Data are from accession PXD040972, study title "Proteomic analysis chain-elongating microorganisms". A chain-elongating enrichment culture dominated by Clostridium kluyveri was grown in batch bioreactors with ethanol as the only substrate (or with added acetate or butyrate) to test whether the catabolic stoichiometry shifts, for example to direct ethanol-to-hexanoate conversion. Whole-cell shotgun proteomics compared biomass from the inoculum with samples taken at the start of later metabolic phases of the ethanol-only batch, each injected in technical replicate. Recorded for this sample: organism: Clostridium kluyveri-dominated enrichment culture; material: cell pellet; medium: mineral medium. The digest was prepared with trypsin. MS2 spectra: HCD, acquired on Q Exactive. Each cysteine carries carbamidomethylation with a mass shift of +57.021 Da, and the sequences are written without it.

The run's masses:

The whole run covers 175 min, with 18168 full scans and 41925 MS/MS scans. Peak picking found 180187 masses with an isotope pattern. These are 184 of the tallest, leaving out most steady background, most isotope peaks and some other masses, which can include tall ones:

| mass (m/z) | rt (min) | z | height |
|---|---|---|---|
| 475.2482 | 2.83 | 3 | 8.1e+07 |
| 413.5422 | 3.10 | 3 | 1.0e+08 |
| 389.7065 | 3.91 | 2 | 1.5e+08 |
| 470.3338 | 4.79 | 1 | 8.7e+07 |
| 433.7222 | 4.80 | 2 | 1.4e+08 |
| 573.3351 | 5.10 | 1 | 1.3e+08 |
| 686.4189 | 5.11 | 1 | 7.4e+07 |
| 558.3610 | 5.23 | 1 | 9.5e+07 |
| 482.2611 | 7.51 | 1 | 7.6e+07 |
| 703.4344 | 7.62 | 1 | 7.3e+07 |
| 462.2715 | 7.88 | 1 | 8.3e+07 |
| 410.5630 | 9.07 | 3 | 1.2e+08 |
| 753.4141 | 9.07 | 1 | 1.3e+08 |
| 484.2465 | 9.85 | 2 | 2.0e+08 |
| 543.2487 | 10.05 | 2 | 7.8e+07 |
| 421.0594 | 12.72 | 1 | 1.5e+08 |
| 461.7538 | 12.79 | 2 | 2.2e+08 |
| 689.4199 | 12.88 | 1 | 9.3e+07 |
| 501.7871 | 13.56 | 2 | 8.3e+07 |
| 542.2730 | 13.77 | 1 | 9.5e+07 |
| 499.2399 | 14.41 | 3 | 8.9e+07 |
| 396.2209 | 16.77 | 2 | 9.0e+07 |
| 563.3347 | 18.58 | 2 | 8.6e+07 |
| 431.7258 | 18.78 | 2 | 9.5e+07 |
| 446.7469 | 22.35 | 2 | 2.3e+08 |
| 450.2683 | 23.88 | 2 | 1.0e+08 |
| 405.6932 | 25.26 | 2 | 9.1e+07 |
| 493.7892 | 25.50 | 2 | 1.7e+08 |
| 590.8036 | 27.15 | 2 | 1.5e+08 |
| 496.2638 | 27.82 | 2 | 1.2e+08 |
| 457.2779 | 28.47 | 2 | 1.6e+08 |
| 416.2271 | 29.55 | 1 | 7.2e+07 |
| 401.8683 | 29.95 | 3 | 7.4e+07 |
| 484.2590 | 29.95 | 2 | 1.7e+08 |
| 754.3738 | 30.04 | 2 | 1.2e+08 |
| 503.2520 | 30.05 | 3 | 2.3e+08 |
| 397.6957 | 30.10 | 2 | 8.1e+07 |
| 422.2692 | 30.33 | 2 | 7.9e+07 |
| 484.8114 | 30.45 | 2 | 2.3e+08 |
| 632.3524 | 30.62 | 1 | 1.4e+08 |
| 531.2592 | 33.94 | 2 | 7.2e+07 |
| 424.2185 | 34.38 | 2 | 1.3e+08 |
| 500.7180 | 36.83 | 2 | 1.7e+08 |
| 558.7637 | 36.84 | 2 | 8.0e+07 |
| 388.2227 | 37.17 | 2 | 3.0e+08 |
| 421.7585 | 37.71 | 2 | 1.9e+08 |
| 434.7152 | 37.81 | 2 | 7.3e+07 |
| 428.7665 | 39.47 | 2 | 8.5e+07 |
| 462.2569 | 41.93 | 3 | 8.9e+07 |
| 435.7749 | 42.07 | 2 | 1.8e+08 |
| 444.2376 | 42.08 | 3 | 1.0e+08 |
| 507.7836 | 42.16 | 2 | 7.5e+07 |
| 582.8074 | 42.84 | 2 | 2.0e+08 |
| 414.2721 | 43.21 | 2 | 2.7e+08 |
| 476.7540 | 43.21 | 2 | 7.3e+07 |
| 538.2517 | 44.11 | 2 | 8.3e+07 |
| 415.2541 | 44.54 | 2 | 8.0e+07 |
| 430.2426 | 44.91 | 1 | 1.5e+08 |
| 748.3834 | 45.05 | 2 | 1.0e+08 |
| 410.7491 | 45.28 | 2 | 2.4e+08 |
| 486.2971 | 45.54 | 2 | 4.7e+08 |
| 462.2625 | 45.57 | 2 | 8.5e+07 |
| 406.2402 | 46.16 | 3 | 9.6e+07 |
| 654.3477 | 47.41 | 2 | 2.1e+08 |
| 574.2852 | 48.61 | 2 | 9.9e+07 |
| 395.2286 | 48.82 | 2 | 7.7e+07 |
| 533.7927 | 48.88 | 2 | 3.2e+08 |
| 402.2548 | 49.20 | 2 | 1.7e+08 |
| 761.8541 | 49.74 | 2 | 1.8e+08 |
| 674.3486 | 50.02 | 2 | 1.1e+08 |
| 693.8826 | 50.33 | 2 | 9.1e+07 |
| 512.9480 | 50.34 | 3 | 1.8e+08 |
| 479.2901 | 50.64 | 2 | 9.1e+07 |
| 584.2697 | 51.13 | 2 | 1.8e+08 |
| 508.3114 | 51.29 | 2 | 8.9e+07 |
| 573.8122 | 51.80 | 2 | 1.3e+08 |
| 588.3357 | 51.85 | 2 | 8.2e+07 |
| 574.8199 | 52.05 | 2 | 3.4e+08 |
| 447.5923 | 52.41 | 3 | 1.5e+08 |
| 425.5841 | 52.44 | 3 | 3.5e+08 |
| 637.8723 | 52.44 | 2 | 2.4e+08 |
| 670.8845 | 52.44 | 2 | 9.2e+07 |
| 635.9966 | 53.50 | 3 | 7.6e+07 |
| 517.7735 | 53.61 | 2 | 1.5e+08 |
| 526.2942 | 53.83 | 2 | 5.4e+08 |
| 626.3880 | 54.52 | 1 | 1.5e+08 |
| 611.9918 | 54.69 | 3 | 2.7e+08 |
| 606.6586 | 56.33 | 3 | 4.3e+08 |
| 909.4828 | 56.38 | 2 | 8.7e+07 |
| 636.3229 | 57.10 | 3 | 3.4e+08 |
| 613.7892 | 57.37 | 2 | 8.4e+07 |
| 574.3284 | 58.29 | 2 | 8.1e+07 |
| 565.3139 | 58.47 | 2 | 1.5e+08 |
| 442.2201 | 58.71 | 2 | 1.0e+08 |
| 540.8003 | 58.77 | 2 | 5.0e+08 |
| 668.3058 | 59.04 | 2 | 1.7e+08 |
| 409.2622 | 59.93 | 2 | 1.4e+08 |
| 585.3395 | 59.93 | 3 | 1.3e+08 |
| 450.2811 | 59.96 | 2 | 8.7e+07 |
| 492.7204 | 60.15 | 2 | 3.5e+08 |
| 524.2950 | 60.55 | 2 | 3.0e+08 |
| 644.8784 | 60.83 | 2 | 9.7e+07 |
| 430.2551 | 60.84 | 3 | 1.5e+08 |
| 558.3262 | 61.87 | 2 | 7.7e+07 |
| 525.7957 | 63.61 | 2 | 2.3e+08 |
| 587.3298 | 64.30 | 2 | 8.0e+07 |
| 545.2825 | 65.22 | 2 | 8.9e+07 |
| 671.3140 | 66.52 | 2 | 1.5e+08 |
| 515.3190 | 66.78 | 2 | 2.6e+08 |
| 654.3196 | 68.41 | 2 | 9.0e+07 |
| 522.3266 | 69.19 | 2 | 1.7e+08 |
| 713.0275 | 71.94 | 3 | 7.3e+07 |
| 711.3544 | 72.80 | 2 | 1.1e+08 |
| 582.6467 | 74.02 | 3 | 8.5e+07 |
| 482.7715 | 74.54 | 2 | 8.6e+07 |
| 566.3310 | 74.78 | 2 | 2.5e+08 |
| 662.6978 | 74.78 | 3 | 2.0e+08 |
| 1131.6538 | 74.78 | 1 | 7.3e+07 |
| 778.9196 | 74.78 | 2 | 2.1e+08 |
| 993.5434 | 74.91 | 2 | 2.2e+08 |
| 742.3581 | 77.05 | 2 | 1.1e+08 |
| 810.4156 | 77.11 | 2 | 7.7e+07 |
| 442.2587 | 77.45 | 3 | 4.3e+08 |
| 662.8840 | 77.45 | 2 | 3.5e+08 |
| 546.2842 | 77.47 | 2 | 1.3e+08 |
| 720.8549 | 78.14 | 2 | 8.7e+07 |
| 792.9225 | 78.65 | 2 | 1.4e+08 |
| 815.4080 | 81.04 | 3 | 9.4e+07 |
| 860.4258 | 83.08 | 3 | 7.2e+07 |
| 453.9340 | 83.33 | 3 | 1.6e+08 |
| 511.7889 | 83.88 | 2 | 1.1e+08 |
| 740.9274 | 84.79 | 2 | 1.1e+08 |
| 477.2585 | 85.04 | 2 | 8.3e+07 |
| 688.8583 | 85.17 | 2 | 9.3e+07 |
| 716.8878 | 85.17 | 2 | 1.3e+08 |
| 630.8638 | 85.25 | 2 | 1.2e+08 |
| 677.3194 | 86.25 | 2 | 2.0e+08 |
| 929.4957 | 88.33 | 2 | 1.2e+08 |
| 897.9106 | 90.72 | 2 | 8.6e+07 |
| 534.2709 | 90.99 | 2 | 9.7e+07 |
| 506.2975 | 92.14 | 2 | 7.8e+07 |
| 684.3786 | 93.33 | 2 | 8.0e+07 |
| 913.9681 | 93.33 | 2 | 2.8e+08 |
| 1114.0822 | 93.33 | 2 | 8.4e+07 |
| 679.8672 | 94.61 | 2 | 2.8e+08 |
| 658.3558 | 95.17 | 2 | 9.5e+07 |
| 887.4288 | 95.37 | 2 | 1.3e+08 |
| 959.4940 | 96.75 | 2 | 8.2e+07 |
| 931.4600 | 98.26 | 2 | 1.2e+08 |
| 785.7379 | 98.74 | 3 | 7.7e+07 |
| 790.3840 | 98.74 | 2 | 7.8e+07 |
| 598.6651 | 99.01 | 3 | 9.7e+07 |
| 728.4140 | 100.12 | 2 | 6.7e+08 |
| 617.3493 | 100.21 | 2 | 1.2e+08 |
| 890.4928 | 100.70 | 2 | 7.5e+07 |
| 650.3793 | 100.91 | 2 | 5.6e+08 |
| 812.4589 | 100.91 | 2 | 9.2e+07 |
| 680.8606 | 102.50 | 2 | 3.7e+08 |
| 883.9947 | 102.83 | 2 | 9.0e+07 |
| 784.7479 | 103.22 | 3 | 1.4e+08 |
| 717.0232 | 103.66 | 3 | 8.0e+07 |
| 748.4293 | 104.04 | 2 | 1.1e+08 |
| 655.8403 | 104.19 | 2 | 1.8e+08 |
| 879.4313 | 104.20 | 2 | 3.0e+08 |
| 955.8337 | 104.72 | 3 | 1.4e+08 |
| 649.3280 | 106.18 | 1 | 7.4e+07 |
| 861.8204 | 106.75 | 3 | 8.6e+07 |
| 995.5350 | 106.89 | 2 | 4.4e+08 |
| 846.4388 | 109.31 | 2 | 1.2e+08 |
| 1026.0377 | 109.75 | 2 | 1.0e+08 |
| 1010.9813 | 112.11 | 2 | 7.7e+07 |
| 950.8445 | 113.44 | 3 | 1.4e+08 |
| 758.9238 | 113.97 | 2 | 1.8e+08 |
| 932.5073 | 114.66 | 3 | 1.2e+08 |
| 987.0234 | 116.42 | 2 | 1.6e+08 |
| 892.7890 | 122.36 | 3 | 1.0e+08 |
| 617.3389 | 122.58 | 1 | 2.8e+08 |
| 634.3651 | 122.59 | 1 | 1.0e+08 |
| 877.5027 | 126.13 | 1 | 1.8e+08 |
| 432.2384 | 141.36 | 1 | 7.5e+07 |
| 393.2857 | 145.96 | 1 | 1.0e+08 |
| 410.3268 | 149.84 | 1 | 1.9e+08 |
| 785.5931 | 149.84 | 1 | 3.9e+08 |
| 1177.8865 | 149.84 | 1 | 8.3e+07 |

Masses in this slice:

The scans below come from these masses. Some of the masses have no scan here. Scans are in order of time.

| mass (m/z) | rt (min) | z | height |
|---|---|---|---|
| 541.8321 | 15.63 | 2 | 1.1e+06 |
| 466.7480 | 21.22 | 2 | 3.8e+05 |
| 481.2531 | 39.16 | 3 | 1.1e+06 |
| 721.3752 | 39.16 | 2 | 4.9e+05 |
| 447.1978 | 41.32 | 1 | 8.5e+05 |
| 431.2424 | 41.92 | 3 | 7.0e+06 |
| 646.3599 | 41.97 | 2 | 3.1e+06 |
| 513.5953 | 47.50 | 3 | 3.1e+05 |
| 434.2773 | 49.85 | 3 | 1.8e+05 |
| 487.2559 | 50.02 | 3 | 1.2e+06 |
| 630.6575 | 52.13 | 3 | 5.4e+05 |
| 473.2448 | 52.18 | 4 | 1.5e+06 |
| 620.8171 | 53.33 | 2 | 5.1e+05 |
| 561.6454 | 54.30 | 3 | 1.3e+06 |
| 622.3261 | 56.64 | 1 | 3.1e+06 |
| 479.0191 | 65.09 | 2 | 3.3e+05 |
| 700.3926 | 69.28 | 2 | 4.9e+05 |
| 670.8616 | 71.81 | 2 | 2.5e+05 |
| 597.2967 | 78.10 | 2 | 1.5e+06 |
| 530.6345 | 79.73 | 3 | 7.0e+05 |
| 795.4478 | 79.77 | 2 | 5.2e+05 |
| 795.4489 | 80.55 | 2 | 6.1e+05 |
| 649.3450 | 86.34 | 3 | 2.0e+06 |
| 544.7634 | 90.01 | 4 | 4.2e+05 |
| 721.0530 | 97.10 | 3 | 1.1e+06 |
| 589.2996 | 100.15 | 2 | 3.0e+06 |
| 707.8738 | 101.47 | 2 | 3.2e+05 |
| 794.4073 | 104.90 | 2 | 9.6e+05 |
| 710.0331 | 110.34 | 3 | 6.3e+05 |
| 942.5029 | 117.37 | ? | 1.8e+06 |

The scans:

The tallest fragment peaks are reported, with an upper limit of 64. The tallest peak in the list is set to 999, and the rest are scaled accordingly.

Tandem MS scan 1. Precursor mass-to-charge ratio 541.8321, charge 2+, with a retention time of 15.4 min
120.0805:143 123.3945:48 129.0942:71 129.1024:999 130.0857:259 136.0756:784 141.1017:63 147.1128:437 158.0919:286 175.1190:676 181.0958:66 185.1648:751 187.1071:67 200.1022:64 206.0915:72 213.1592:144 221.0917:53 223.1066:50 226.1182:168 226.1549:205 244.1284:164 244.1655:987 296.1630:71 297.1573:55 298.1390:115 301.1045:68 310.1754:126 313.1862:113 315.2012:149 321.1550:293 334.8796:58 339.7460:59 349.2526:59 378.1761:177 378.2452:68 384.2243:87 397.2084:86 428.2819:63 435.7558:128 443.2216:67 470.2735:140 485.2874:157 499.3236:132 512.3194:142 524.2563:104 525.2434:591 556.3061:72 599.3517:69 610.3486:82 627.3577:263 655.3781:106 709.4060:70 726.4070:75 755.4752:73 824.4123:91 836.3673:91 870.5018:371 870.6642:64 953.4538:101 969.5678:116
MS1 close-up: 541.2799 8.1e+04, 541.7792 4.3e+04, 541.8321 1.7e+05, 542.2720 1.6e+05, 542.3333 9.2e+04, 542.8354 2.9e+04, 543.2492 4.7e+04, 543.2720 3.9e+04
Peak identities: {"147.1128": "y1", "244.1655": "y2", "315.2012": "y3", "428.2819": "y4", "499.3236": "y5", "755.4752": "y7", "378.2452": "y7++", "870.5018": "y8", "435.7558": "y8++", "969.5678": "y9", "485.2874": "y9++", "213.1592": "b2", "655.3781": "b6", "129.1024": "y1-H2O", "130.0857": "y1-NH3", "226.1549": "y2-H2O", "610.3486": "y6-NH3", "310.1754": "b3-H2O", "185.1648": "a2", "313.1862": "QAL internal", "384.2243": "QALA internal", "443.2216": "DKQA internal"}
What it could be:
1. IVDKQALAPK: confident, 99%

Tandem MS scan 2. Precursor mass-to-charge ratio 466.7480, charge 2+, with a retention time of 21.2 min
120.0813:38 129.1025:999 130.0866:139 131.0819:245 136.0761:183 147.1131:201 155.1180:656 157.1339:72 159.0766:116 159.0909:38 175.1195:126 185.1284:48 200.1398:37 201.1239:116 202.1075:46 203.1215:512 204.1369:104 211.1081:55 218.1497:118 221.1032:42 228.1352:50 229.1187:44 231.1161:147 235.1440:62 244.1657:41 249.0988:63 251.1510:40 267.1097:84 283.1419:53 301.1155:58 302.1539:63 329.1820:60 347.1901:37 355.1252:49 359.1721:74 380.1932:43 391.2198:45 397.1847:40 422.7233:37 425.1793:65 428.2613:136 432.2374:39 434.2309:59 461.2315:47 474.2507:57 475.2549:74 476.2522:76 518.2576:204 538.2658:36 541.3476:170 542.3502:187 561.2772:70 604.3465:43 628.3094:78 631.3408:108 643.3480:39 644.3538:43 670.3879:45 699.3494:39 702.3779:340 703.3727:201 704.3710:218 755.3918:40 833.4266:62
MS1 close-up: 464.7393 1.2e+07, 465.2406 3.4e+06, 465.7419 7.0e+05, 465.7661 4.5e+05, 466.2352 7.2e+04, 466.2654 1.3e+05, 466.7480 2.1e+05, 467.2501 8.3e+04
Peak identities: {"147.1131": "y1", "218.1497": "y2", "347.1901": "y3", "461.2315": "y4", "518.2576": "y5", "631.3408": "y6", "702.3779": "y7", "833.4266": "y8", "231.1161": "b2", "302.1539": "b3", "129.1025": "y1-H2O", "130.0866": "y1-NH3", "200.1398": "y2-H2O", "201.1239": "y2-NH3", "329.1820": "y3-H2O", "203.1215": "a2", "301.1155": "GNE internal"}
What it could be:
1. VMAIGNEAK: confident, 99%

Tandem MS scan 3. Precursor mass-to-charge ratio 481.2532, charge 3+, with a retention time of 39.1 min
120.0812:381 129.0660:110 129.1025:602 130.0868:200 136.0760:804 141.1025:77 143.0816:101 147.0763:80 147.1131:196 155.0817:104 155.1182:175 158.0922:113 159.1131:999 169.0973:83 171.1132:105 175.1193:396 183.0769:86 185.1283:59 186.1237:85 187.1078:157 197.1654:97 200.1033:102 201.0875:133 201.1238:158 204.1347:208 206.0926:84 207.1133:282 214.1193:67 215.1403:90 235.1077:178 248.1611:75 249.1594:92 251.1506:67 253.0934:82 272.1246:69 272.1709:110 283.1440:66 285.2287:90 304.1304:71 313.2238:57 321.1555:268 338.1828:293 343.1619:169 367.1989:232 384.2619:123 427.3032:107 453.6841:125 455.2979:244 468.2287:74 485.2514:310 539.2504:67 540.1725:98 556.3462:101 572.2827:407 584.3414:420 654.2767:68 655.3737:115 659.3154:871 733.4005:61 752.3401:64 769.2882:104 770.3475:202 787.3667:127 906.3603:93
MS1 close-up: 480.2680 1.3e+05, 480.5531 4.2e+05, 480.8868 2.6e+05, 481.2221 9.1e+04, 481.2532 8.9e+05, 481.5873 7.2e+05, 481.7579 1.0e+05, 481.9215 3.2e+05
Peak identities: {"175.1193": "y1", "338.1828": "y2", "485.2514": "y3", "572.2827": "y4", "659.3154": "y5", "787.3667": "y6", "313.2238": "b3", "384.2619": "b4", "455.2979": "b5", "584.3414": "b6", "655.3737": "b7", "158.0922": "y1-NH3", "321.1555": "y2-NH3", "468.2287": "y3-NH3", "770.3475": "y6-NH3", "285.2287": "a3", "427.3032": "a5", "556.3462": "a6", "143.0816": "AA internal", "183.0769": "AE-H2O internal", "185.1283": "IA internal", "200.1033": "AQ internal", "201.0875": "AE internal", "207.1133": "SF-CO internal", "214.1193": "AAA internal", "235.1077": "SF internal", "272.1246": "AAE internal", "343.1619": "AAAE internal", "120.0812": "Imm-F", "136.0760": "Imm-Y"}
What it could be:
1. KIAAAEAQSSFYR: confident, 99%

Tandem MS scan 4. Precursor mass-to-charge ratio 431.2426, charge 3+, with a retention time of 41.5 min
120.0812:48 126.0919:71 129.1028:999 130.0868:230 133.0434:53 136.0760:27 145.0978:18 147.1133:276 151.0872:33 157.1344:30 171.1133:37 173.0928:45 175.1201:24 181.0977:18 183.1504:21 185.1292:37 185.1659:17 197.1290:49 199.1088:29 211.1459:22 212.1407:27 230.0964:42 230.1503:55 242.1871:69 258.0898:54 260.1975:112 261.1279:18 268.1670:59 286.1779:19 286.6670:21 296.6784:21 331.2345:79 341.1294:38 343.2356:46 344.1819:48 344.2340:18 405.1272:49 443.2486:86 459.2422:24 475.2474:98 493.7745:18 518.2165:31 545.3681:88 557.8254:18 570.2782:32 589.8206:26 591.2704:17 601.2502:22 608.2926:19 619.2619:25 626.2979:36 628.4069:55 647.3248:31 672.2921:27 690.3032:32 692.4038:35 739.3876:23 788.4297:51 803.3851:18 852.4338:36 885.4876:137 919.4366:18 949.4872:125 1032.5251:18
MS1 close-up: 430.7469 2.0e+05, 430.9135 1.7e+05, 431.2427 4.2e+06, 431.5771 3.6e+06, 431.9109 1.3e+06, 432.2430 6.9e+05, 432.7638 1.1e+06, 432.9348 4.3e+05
Peak identities: {"147.1133": "y1", "260.1975": "y2", "331.2345": "y3", "545.3681": "y5", "692.4038": "y6", "852.4338": "y7", "949.4872": "y8", "475.2474": "y8++", "589.8206": "y10++", "242.1871": "b2", "343.2356": "b3", "1032.5251": "b9", "129.1028": "y1-H2O", "130.0868": "y1-NH3", "628.4069": "y6-CH4SO", "885.4876": "y8-CH4SO", "443.2486": "y8-CH4SO++", "268.1670": "LTA-H2O internal", "286.1779": "LTA internal", "405.1272": "PCM(ox) internal", "619.2619": "PCM(ox)LT internal", "133.0434": "Imm-C(cam)"}
What it could be:
1. IKTPCM(ox)LTAIK: confident, 99%

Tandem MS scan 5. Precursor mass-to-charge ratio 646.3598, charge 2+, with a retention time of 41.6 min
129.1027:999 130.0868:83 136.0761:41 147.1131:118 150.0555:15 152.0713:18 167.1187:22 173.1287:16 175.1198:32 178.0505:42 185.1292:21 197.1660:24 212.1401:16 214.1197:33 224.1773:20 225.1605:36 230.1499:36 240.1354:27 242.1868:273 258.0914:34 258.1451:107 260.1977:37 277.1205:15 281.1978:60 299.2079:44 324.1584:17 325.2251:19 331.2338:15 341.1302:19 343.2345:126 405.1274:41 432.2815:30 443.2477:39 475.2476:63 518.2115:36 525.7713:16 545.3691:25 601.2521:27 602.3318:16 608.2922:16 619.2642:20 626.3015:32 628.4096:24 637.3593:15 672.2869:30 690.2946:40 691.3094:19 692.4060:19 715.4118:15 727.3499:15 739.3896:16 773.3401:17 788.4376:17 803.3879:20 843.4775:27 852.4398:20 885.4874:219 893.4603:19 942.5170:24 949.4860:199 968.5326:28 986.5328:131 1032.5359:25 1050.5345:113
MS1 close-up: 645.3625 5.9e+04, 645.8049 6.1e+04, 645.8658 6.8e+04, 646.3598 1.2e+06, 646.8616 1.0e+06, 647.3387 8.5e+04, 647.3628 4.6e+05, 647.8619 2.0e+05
The same neutral mass as scan 4, in a different charge state and at about the same time. Recurring here: that scan's y1, y2, y3, y5, y6, y7, y8 and y8++.
Peak identities: {"147.1131": "y1", "260.1977": "y2", "331.2338": "y3", "432.2815": "y4", "545.3691": "y5", "692.4060": "y6", "852.4398": "y7", "949.4860": "y8", "475.2476": "y8++", "1050.5345": "y9", "525.7713": "y9++", "242.1868": "b2", "343.2345": "b3", "129.1027": "y1-H2O", "130.0868": "y1-NH3", "788.4376": "y7-CH4SO", "885.4874": "y8-CH4SO", "443.2477": "y8-CH4SO++", "986.5328": "y9-CH4SO", "224.1773": "b2-H2O", "225.1605": "b2-NH3", "325.2251": "b3-H2O", "968.5326": "b9-CH4SO", "637.3593": "prec-H2O++", "405.1274": "PCM(ox) internal", "518.2115": "PCM(ox)L internal", "690.2946": "PCM(ox)LTA internal"}
What it could be:
1. IKTPCM(ox)LTAIK: confident, 99%

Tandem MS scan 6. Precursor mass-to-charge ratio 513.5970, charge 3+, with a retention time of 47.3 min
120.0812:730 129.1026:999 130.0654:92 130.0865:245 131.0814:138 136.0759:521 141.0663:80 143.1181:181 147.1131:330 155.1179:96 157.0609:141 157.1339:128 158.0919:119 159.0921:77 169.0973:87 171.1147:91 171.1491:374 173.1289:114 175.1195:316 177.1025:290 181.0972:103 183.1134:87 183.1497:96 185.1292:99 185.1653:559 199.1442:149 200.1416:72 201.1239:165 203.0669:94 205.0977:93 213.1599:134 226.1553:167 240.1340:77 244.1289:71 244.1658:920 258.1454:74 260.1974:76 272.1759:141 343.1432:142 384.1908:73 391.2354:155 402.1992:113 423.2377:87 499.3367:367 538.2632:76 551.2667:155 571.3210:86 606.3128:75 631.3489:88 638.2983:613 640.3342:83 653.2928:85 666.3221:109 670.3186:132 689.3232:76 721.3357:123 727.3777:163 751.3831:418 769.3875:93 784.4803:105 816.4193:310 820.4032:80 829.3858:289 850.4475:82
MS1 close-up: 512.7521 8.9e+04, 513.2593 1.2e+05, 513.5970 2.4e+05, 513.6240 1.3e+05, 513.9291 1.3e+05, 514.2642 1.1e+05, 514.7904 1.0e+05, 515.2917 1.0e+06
Peak identities: {"147.1131": "y1", "244.1658": "y2", "391.2354": "y3", "551.2667": "y4", "638.2983": "y5", "751.3831": "y6", "850.4475": "y7", "203.0669": "b2", "402.1992": "b4", "129.1026": "y1-H2O", "130.0865": "y1-NH3", "226.1553": "y2-H2O", "384.1908": "b4-H2O", "670.3186": "b7-H2O", "769.3875": "b8-H2O", "240.1340": "GTV-H2O internal", "258.1454": "GTV internal", "120.0812": "Imm-F"}
What it could be:
1. SDKAQGTVISCFPK selected as M+1: confident, 99%

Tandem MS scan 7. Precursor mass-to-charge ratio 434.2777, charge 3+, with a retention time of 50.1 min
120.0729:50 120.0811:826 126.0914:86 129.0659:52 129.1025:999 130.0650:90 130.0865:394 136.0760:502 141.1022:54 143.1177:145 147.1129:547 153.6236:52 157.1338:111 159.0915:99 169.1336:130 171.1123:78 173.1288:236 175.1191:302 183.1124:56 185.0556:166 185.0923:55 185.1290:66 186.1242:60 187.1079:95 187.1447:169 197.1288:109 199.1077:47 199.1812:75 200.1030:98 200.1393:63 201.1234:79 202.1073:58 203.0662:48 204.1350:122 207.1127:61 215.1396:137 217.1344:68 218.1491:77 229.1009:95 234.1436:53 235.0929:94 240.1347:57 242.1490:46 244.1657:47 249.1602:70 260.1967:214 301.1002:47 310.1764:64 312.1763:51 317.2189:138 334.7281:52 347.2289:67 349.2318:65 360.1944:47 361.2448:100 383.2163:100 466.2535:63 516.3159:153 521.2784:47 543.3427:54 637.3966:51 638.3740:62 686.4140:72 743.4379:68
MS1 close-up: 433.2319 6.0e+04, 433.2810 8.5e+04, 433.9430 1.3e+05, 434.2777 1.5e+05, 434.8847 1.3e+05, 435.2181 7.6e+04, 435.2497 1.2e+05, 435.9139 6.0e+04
Peak identities: {"147.1129": "y1", "204.1350": "y2", "317.2189": "y3", "516.3159": "y5", "686.4140": "y7", "129.1025": "b2++", "130.0865": "y1-NH3", "186.1242": "y2-H2O", "187.1079": "y2-NH3", "242.1490": "GIA internal", "120.0811": "Imm-F"}
What it could be:
1. KKIPFGIAQIGK selected as M+1: confident, 99%

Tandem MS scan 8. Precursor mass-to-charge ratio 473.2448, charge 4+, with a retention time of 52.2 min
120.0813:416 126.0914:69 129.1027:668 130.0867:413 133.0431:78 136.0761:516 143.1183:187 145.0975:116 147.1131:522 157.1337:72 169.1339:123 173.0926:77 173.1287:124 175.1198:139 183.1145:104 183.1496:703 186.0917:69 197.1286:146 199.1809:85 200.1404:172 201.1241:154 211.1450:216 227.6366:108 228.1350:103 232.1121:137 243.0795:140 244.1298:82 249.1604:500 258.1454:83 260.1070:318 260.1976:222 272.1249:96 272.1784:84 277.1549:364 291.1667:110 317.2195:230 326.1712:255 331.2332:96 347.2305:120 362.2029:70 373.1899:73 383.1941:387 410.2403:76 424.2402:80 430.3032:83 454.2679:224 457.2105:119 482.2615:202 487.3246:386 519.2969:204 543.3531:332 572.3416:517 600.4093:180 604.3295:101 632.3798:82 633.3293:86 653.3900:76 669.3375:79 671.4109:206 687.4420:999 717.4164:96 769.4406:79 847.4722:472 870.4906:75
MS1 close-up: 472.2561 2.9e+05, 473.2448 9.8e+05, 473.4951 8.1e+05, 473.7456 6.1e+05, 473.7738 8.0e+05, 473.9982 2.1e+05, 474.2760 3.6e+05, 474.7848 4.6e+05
Peak identities: {"147.1131": "y1", "260.1976": "y2", "331.2332": "y3", "519.2969": "y5", "632.3798": "y6", "769.4406": "y7", "870.4906": "y8", "669.3375": "y13++", "211.1450": "b2", "326.1712": "b3", "383.1941": "b4", "482.2615": "b5", "129.1027": "y1-H2O", "130.0867": "y1-NH3", "183.1496": "a2", "454.2679": "a5", "228.1350": "GVA internal", "260.1070": "GMA internal", "272.1249": "DGV internal", "373.1899": "IGMA internal"}
What it could be:
1. PIDGVAGSGEHTHIGMALK: confident, 99%

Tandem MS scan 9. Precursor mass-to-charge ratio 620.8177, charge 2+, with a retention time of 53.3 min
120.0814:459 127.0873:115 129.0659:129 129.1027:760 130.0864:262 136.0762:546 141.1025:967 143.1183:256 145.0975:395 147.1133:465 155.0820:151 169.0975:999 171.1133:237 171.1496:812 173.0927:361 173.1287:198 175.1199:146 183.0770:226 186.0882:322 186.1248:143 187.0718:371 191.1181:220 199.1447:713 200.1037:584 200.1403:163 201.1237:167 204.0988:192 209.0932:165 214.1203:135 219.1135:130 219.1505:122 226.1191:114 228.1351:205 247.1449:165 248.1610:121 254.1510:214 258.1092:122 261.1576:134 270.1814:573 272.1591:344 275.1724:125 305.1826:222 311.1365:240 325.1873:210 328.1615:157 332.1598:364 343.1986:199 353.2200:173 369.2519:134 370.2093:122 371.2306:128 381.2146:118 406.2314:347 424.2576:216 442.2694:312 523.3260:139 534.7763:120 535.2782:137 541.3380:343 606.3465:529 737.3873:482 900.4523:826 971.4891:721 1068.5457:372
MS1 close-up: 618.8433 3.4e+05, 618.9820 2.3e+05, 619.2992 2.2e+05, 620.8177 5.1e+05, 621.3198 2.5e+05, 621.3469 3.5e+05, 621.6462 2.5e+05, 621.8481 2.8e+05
Peak identities: {"147.1133": "y1", "248.1610": "y2", "305.1826": "y3", "406.2314": "y4", "606.3465": "y6", "737.3873": "y7", "900.4523": "y8", "971.4891": "y9", "1068.5457": "y10", "534.7763": "y10++", "173.0927": "b2", "129.1027": "y1-H2O", "130.0864": "y1-NH3", "155.0820": "b2-H2O", "145.0975": "a2", "254.1510": "ITG-H2O internal", "272.1591": "ITG internal", "332.1598": "PAY internal", "136.0762": "Imm-Y", "535.2782": "y10++ isotope"}
What it could be:
1. ATPAYMSITGTK: confident, 99%

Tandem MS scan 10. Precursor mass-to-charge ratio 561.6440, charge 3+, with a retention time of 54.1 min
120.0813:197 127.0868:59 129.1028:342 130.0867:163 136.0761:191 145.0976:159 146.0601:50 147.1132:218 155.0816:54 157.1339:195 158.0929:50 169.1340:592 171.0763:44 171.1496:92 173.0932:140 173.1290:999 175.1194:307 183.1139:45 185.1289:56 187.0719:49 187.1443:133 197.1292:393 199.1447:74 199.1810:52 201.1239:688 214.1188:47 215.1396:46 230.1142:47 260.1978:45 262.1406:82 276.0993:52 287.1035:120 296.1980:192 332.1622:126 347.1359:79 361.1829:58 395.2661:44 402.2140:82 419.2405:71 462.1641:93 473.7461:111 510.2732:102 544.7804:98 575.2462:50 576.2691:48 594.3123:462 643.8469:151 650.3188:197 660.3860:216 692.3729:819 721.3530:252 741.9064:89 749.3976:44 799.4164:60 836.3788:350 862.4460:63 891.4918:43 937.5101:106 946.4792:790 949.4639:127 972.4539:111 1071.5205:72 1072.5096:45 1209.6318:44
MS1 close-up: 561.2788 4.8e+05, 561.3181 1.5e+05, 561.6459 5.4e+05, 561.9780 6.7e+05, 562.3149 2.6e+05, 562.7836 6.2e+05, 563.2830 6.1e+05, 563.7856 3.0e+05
Peak identities: {"175.1194": "y1", "361.1829": "y3", "544.7804": "y9++", "594.3123": "y10++", "643.8469": "y11++", "692.3729": "y12++", "741.9064": "y13++", "201.1239": "b2", "158.0929": "y1-NH3", "972.4539": "y8-NH3", "1071.5205": "y9-NH3", "183.1139": "b2-H2O", "173.1290": "a2", "296.1980": "VPV internal", "395.2661": "VPVV internal"}
What it could be:
1. SLVPVVVEQTNRGER: confident, 99%

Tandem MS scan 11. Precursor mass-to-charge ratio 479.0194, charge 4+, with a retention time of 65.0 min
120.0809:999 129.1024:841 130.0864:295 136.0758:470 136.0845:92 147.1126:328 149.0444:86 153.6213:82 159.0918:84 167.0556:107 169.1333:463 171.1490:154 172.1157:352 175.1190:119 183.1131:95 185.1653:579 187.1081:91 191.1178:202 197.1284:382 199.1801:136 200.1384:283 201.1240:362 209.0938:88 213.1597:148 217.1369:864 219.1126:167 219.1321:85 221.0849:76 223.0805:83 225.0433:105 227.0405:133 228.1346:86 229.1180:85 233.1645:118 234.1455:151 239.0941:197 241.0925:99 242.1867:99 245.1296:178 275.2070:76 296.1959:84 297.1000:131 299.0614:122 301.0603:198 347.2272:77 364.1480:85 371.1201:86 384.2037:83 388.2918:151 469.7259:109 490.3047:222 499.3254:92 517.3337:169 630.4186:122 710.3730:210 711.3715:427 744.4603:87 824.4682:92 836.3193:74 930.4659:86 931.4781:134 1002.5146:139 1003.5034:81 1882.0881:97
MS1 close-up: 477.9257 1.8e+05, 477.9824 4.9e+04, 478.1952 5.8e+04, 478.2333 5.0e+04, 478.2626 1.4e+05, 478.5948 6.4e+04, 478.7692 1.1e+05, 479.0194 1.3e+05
Peak identities: {"147.1126": "y1", "275.2070": "y2", "388.2918": "y3", "517.3337": "y4", "630.4186": "y5", "744.4603": "y6", "197.1284": "b2", "296.1959": "b3", "129.1024": "y1-H2O", "130.0864": "y1-NH3", "499.3254": "y4-H2O", "169.1333": "a2", "136.0758": "Imm-Y"}
What it could be:
1. VPVVYGHSESINIELKK selected as M+1: confident, 99%

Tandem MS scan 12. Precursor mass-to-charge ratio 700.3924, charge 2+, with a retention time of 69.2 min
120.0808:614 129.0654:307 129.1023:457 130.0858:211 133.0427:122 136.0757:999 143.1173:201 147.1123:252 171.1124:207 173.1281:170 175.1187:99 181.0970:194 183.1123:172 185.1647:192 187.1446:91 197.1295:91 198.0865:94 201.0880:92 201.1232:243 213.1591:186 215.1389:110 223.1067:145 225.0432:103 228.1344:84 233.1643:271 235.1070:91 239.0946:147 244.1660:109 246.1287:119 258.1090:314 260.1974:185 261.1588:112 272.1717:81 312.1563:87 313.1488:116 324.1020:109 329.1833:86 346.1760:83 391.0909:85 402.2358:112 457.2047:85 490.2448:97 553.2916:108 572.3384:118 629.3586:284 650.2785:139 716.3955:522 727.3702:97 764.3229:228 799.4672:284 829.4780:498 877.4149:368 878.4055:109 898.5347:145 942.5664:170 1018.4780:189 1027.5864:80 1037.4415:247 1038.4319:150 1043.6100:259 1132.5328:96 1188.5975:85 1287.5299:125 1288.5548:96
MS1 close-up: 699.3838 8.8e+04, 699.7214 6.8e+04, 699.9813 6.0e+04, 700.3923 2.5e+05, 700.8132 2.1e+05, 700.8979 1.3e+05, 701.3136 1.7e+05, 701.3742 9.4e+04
Peak identities: {"147.1123": "y1", "260.1974": "y2", "572.3384": "y5", "629.3586": "y6", "716.3955": "y7", "829.4780": "y8", "942.5664": "y9", "1043.6100": "y10", "129.0654": "b2", "258.1090": "b3", "129.1023": "y1-H2O", "130.0858": "y1-NH3", "553.2916": "b6-H2O", "313.1488": "PTN internal", "329.1833": "TNI internal"}
What it could be:
1. GAEVTLISGPTNIK: confident, 99%
Probably co-isolated: ISYCLNCDDLK [z=2] - b2 201.1232, y5 650.2785, y6 764.3229, y7 877.4149, y8 1037.4415, y10 1287.5299

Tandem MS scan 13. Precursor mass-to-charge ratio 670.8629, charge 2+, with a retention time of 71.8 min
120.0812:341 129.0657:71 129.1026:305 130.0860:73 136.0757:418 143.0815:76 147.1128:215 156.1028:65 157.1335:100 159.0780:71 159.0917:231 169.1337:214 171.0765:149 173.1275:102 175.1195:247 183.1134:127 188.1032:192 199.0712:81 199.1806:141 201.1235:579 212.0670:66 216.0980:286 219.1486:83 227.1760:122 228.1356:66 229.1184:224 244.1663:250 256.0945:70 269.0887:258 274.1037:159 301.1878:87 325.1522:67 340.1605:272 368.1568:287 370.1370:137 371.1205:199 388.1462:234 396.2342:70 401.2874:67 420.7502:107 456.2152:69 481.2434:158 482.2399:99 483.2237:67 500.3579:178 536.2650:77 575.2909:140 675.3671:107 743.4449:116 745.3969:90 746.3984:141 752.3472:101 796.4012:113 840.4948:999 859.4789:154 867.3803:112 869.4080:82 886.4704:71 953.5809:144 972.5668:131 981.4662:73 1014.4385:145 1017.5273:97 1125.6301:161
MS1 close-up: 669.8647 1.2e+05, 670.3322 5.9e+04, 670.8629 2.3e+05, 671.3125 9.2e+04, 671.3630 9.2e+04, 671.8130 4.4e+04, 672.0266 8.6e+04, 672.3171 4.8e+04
Peak identities: {"175.1195": "y1", "401.2874": "y3", "500.3579": "y4", "743.4449": "y7", "840.4948": "y8", "420.7502": "y8++", "953.5809": "y9", "1125.6301": "y11", "216.0980": "b2", "388.1462": "b4", "199.0712": "b2-NH3", "256.0945": "b3-NH3", "370.1370": "b4-H2O", "371.1205": "b4-NH3", "483.2237": "b5-H2O", "188.1032": "a2", "274.1037": "TGD internal"}
What it could be:
1. NTGDLPAGDVLIR: confident, 99%

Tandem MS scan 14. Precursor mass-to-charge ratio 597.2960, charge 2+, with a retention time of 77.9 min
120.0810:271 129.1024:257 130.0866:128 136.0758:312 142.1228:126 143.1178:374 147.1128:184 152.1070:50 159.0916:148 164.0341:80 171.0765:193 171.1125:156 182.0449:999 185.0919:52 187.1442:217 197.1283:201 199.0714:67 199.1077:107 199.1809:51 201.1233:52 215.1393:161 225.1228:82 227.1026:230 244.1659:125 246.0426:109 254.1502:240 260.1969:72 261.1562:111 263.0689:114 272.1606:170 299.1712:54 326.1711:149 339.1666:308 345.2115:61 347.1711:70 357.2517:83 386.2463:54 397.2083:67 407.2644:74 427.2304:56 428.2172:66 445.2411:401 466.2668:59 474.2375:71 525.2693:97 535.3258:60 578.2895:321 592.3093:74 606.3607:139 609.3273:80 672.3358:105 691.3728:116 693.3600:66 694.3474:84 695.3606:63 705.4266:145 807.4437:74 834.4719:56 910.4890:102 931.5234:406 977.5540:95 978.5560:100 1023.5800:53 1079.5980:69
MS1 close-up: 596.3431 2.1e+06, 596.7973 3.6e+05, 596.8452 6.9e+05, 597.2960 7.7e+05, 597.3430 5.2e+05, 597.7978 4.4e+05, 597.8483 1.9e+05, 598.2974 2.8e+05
Peak identities: {"147.1128": "y1", "260.1969": "y2", "407.2644": "y3", "535.3258": "y4", "606.3607": "y5", "705.4266": "y6", "834.4719": "y7", "931.5234": "y8", "466.2668": "y8++", "263.0689": "b2", "129.1024": "y1-H2O", "130.0866": "y1-NH3", "199.0714": "b2-CH4SO", "120.0810": "Imm-F"}
What it could be:
1. DM(ox)PEVAQFLK: confident, 99%

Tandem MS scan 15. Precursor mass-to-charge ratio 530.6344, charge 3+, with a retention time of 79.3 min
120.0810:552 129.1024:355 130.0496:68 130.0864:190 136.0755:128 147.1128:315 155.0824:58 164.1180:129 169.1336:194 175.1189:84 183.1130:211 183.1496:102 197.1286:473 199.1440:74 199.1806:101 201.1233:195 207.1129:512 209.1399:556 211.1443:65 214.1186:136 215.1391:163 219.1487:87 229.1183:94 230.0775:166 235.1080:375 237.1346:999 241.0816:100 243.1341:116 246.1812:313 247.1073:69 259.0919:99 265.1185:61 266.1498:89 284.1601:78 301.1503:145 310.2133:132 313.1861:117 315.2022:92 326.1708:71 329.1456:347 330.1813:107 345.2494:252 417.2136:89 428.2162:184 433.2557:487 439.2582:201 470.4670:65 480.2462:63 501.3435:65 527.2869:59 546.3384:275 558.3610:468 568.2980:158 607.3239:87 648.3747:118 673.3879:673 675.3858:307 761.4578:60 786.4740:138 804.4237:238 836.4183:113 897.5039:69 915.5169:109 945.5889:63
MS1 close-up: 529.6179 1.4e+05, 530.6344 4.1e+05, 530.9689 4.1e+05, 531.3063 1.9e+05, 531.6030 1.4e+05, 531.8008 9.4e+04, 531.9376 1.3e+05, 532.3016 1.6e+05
Peak identities: {"147.1128": "y1", "246.1812": "y2", "345.2494": "y3", "501.3435": "y5", "558.3610": "y6", "673.3879": "y7", "786.4740": "y8", "915.5169": "y9", "237.1346": "b2", "433.2557": "b4", "546.3384": "b5", "675.3858": "b6", "804.4237": "b7", "129.1024": "y1-H2O", "130.0864": "y1-NH3", "897.5039": "y9-H2O", "209.1399": "a2", "169.1336": "VP-CO internal", "197.1286": "VP internal", "199.1440": "VV internal", "201.1233": "ID-CO internal", "214.1186": "GGV internal", "215.1391": "IE-CO internal", "229.1183": "ID internal", "230.0775": "DGG internal", "241.0816": "EE-H2O internal", "243.1341": "IE internal", "259.0919": "EE internal", "310.2133": "PVI internal", "313.1861": "GGVV internal", "329.1456": "DGGV internal", "439.2582": "PVIE internal", "568.2980": "PVIEE internal"}
What it could be:
1. HVPVIEEIDGGVVVK: confident, 99%

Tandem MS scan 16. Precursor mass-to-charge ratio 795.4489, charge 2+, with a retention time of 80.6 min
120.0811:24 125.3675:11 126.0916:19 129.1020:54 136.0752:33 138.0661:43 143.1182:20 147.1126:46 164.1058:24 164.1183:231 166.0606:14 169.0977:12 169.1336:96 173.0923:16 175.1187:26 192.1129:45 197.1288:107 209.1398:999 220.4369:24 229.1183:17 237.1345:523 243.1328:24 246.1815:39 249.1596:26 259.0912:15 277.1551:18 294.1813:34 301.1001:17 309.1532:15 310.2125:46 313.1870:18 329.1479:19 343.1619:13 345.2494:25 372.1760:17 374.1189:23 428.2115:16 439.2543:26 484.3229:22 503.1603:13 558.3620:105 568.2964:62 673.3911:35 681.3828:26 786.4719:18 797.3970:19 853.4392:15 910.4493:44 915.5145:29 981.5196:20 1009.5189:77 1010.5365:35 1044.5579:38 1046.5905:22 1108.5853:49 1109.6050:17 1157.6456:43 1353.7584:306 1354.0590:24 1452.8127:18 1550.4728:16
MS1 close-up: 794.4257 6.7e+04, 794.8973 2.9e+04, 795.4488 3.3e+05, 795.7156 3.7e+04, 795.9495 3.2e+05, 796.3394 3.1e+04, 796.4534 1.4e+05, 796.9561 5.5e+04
Same neutral mass as scan 15, in a different charge state. The peaks in common include that scan's b2, y1, y2, y3, y6, y7, y8 and y9.
Peak identities: {"147.1126": "y1", "246.1815": "y2", "345.2494": "y3", "558.3620": "y6", "673.3911": "y7", "786.4719": "y8", "915.5145": "y9", "1044.5579": "y10", "1157.6456": "y11", "1353.7584": "y13", "237.1345": "b2", "129.1020": "y1-H2O", "209.1398": "a2", "169.1336": "VP-CO internal", "197.1288": "VP internal", "229.1183": "ID internal", "243.1328": "IE internal", "259.0912": "EE internal", "310.2125": "PVI internal", "313.1870": "GGVV internal", "329.1479": "DGGV internal", "343.1619": "IDGG internal", "372.1760": "IEE internal", "439.2543": "PVIE internal", "568.2964": "PVIEE internal", "681.3828": "PVIEEI internal"}
What it could be:
1. HVPVIEEIDGGVVVK: confident, 99%

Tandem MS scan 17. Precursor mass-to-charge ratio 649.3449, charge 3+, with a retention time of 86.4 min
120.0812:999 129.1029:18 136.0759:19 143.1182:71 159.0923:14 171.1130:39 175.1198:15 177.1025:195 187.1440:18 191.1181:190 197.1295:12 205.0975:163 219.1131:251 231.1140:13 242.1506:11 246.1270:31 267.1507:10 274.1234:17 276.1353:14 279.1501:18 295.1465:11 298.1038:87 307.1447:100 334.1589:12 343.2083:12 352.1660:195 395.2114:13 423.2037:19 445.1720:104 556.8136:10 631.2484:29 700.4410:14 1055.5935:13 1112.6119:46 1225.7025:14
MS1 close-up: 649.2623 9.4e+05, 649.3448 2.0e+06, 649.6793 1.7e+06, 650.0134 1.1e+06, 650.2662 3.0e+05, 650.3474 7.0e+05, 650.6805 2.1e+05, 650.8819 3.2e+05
Peak identities: {"1055.5935": "y8", "1112.6119": "y9", "556.8136": "y9++", "1225.7025": "y10", "129.1029": "y1-H2O", "120.0812": "Imm-F", "136.0759": "Imm-Y"}
What it could be:
1. YGDRLDLGKDEIIFYK selected as M+1: tentative, 40%
2. another sequence or form: tentative, 60%

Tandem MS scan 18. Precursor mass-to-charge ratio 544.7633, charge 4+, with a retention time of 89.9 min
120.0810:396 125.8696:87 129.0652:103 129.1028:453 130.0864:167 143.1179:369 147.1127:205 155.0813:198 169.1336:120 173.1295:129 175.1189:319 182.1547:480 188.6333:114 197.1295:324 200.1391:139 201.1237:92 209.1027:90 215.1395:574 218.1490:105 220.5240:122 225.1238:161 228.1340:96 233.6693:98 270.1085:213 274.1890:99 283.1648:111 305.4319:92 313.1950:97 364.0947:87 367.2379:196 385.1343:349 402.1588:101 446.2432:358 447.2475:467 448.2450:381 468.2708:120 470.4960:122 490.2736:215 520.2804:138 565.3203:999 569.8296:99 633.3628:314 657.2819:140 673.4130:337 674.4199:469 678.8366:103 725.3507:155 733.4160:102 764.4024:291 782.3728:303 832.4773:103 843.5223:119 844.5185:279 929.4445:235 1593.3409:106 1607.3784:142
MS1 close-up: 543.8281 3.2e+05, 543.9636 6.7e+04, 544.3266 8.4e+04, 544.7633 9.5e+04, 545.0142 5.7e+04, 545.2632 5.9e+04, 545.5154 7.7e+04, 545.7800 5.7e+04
Peak identities: {"175.1189": "y1", "274.1890": "y2", "468.2708": "y4", "565.3203": "y5", "283.1648": "y5++", "725.3507": "y6", "782.3728": "y7", "929.4445": "y8", "657.2819": "y12++", "520.2804": "b4", "633.3628": "b5", "764.4024": "b6", "270.1085": "PGD internal", "385.1343": "PGDD internal", "120.0810": "Imm-F"}
What it could be:
1. KYDLLMVPGDDFGCPGHVR: confident, 99%

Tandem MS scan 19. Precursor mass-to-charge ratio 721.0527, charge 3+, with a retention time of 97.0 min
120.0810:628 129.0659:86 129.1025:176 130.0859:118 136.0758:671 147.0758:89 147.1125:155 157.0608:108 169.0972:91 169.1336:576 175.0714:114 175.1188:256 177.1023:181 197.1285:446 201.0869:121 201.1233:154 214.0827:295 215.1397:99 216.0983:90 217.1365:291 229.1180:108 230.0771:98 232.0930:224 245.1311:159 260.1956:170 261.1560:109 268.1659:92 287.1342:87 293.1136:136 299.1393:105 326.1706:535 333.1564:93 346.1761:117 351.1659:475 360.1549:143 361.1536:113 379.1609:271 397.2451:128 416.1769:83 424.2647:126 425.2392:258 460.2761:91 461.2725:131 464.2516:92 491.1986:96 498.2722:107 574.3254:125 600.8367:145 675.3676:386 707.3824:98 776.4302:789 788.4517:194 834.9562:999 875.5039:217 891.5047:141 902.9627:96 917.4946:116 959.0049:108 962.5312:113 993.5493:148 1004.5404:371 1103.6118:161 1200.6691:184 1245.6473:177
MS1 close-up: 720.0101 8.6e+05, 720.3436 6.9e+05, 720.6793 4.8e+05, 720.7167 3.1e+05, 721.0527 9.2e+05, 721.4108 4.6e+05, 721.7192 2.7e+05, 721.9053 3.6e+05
Peak identities: {"175.1188": "y1", "962.5312": "y8", "1245.6473": "y11", "834.9562": "y15++", "891.5047": "y16++", "993.5493": "y18++", "175.0714": "b2", "232.0930": "b3", "379.1609": "b4", "287.1342": "y2-NH3", "157.0608": "b2-H2O", "214.0827": "b3-H2O", "361.1536": "b4-H2O", "498.2722": "b10-NH3++", "147.0758": "a2", "351.1659": "a4", "268.1659": "IPG internal", "424.2647": "PGIR internal", "461.2725": "AIYI internal", "120.0810": "Imm-F", "136.0758": "Imm-Y"}
What it could be:
1. SSGFIPGIRPGEPTAIYIER selected as M+1: fairly confident, 90%

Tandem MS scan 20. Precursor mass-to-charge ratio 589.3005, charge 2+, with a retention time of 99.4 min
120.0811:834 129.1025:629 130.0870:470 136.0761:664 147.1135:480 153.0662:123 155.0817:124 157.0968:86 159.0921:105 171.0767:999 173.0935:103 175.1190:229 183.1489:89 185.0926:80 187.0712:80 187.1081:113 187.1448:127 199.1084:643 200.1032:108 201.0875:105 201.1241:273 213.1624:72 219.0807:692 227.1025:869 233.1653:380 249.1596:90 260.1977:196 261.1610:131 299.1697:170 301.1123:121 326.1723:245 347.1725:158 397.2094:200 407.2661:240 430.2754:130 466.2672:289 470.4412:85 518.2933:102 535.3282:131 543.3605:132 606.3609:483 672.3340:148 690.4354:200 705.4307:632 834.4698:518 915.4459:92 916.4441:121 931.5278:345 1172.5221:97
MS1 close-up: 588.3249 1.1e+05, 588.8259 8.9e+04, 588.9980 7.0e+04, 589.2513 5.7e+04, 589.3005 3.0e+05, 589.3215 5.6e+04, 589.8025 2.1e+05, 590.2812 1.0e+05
Compared with scan 14, this peptide measures about 15.99 Da lighter. The peaks in common include scan 14's y2, y3, y4, y5, y6, y7, y8 and y8++.
Peak identities: {"147.1135": "y1", "260.1977": "y2", "407.2661": "y3", "535.3282": "y4", "606.3609": "y5", "705.4307": "y6", "834.4698": "y7", "931.5278": "y8", "466.2672": "y8++", "129.1025": "y1-H2O", "130.0870": "y1-NH3", "518.2933": "y4-NH3", "219.0807": "a2", "299.1697": "VAQ internal", "326.1723": "PEV internal", "347.1725": "AQF internal", "397.2094": "PEVA internal", "672.3340": "PEVAQF internal", "120.0811": "Imm-F"}
What it could be:
1. DMPEVAQFLK: confident, 99%

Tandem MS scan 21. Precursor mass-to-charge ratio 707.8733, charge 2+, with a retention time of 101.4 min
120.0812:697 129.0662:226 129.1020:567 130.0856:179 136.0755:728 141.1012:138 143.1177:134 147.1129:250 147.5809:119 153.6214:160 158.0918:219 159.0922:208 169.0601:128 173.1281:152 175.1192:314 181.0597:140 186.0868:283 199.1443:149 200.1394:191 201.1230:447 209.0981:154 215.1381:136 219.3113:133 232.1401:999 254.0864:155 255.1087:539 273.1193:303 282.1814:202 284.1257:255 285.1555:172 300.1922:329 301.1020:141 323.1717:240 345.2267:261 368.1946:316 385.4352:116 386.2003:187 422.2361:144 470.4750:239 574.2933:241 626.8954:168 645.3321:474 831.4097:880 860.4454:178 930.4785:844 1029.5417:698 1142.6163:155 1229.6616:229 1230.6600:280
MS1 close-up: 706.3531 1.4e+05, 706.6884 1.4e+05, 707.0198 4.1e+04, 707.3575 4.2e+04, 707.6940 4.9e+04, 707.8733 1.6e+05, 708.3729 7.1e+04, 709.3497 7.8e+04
Peak identities: {"175.1192": "y1", "232.1401": "y2", "574.2933": "y5", "645.3321": "y6", "323.1717": "y6++", "831.4097": "y7", "930.4785": "y8", "1029.5417": "y9", "1229.6616": "y11", "186.0868": "b2", "273.1193": "b3", "386.2003": "b4", "169.0601": "b2-NH3", "255.1087": "b3-H2O", "368.1946": "b4-H2O", "158.0918": "a2", "173.1281": "SL-CO internal", "199.1443": "VV internal", "201.1230": "SL internal", "282.1814": "SLV-H2O internal", "300.1922": "SLV internal", "159.0922": "Imm-W", "1230.6600": "y11 isotope"}
What it could be:
1. GQSLVVWALNDGR: confident, 99%

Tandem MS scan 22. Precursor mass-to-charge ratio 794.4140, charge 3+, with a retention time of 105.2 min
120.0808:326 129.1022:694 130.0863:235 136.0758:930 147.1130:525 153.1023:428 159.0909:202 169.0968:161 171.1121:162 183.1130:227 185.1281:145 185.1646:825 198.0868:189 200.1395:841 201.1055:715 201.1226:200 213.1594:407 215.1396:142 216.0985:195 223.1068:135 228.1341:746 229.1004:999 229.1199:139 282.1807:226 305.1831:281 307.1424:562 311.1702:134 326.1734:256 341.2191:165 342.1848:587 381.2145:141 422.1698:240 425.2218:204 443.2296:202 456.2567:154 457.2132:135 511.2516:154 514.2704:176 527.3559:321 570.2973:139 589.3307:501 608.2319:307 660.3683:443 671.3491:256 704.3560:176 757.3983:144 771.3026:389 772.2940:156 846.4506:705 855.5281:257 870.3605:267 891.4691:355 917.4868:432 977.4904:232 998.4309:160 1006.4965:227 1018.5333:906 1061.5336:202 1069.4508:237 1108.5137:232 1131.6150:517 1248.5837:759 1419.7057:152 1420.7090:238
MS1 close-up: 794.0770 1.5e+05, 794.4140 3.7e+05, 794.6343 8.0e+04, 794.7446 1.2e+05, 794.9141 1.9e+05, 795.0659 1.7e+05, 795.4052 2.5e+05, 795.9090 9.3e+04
Peak identities: {"147.1130": "y1", "307.1424": "y2", "422.1698": "y3", "608.2319": "y5", "771.3026": "y6", "870.3605": "y7", "998.4309": "y8", "1069.4508": "y9", "527.3559": "b5", "855.5281": "b8", "129.1022": "y1-H2O", "130.0863": "y1-NH3", "136.0758": "Imm-Y"}
What it could be:
1. KLTAILTNLQNTAQVYADDCK selected as M+1: fairly confident, 95%

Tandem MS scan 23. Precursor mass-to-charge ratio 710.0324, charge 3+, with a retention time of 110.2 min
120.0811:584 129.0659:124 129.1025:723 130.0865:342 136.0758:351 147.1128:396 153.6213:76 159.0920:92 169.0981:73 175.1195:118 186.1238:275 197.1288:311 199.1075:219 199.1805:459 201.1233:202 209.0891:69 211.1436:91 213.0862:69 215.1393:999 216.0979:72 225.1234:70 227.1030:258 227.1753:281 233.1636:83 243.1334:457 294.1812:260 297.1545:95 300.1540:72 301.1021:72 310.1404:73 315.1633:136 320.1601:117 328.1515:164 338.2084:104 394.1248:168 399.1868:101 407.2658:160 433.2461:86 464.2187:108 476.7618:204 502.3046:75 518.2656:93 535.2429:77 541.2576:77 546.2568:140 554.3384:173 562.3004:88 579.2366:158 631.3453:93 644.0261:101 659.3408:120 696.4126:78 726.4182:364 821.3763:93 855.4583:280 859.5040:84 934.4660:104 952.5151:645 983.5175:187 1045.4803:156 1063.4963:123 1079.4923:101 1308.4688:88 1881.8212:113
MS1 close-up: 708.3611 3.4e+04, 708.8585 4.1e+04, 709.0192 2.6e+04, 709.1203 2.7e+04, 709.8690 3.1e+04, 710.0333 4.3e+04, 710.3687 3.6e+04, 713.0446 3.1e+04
Peak identities: {"147.1128": "y1", "294.1812": "y2", "407.2658": "y3", "554.3384": "y4", "726.4182": "y6", "855.4583": "y7", "952.5151": "y8", "476.7618": "y8++", "243.1334": "b2", "1063.4963": "b9", "129.1025": "y1-H2O", "130.0865": "y1-NH3", "225.1234": "b2-H2O", "338.2084": "b3-H2O", "1045.4803": "b9-H2O", "215.1393": "a2", "186.1238": "GK internal", "199.1075": "PE-CO internal", "199.1805": "IL-CO internal", "211.1436": "LP internal", "227.1030": "PE internal", "227.1753": "IL internal", "300.1540": "LEG internal", "310.1404": "PET-H2O internal", "320.1601": "TAF internal", "328.1515": "PET internal", "394.1248": "YDD internal", "399.1868": "PETA internal", "433.2461": "TAFL internal", "546.2568": "PETAF internal", "659.3408": "PETAFL internal", "120.0811": "Imm-F", "136.0758": "Imm-Y"}
What it could be:
1. EILEGKYDDLPETAFLFK: confident, 99%

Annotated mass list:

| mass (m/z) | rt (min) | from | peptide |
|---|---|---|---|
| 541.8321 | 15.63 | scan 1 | IVDKQALAPK |
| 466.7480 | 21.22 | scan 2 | VMAIGNEAK |
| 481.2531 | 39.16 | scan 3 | KIAAAEAQSSFYR |
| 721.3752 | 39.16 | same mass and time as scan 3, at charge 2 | KIAAAEAQSSFYR |
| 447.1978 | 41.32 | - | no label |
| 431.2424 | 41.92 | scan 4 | IKTPCM(ox)LTAIK |
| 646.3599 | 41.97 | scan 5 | IKTPCM(ox)LTAIK |
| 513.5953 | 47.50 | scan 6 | SDKAQGTVISCFPK selected as M+1 |
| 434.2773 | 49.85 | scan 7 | KKIPFGIAQIGK selected as M+1 |
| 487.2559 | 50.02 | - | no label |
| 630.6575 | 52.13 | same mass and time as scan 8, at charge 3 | PIDGVAGSGEHTHIGMALK |
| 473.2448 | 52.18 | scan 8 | PIDGVAGSGEHTHIGMALK |
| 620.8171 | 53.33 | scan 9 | ATPAYMSITGTK |
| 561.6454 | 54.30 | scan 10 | SLVPVVVEQTNRGER |
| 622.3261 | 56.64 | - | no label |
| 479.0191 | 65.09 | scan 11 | VPVVYGHSESINIELKK selected as M+1 |
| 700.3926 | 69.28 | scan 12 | GAEVTLISGPTNIK |
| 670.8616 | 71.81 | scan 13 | NTGDLPAGDVLIR |
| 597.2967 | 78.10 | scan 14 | DM(ox)PEVAQFLK |
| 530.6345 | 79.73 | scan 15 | HVPVIEEIDGGVVVK |
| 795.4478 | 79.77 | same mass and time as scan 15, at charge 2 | HVPVIEEIDGGVVVK |
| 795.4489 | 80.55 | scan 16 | HVPVIEEIDGGVVVK |
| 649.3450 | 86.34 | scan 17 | YGDRLDLGKDEIIFYK selected as M+1 (only a guess) |
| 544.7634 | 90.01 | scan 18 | KYDLLMVPGDDFGCPGHVR |
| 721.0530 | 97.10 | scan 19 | SSGFIPGIRPGEPTAIYIER selected as M+1 |
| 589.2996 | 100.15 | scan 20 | DMPEVAQFLK |
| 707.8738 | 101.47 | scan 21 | GQSLVVWALNDGR |
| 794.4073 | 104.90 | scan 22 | KLTAILTNLQNTAQVYADDCK selected as M+1 |
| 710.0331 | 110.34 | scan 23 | EILEGKYDDLPETAFLFK |
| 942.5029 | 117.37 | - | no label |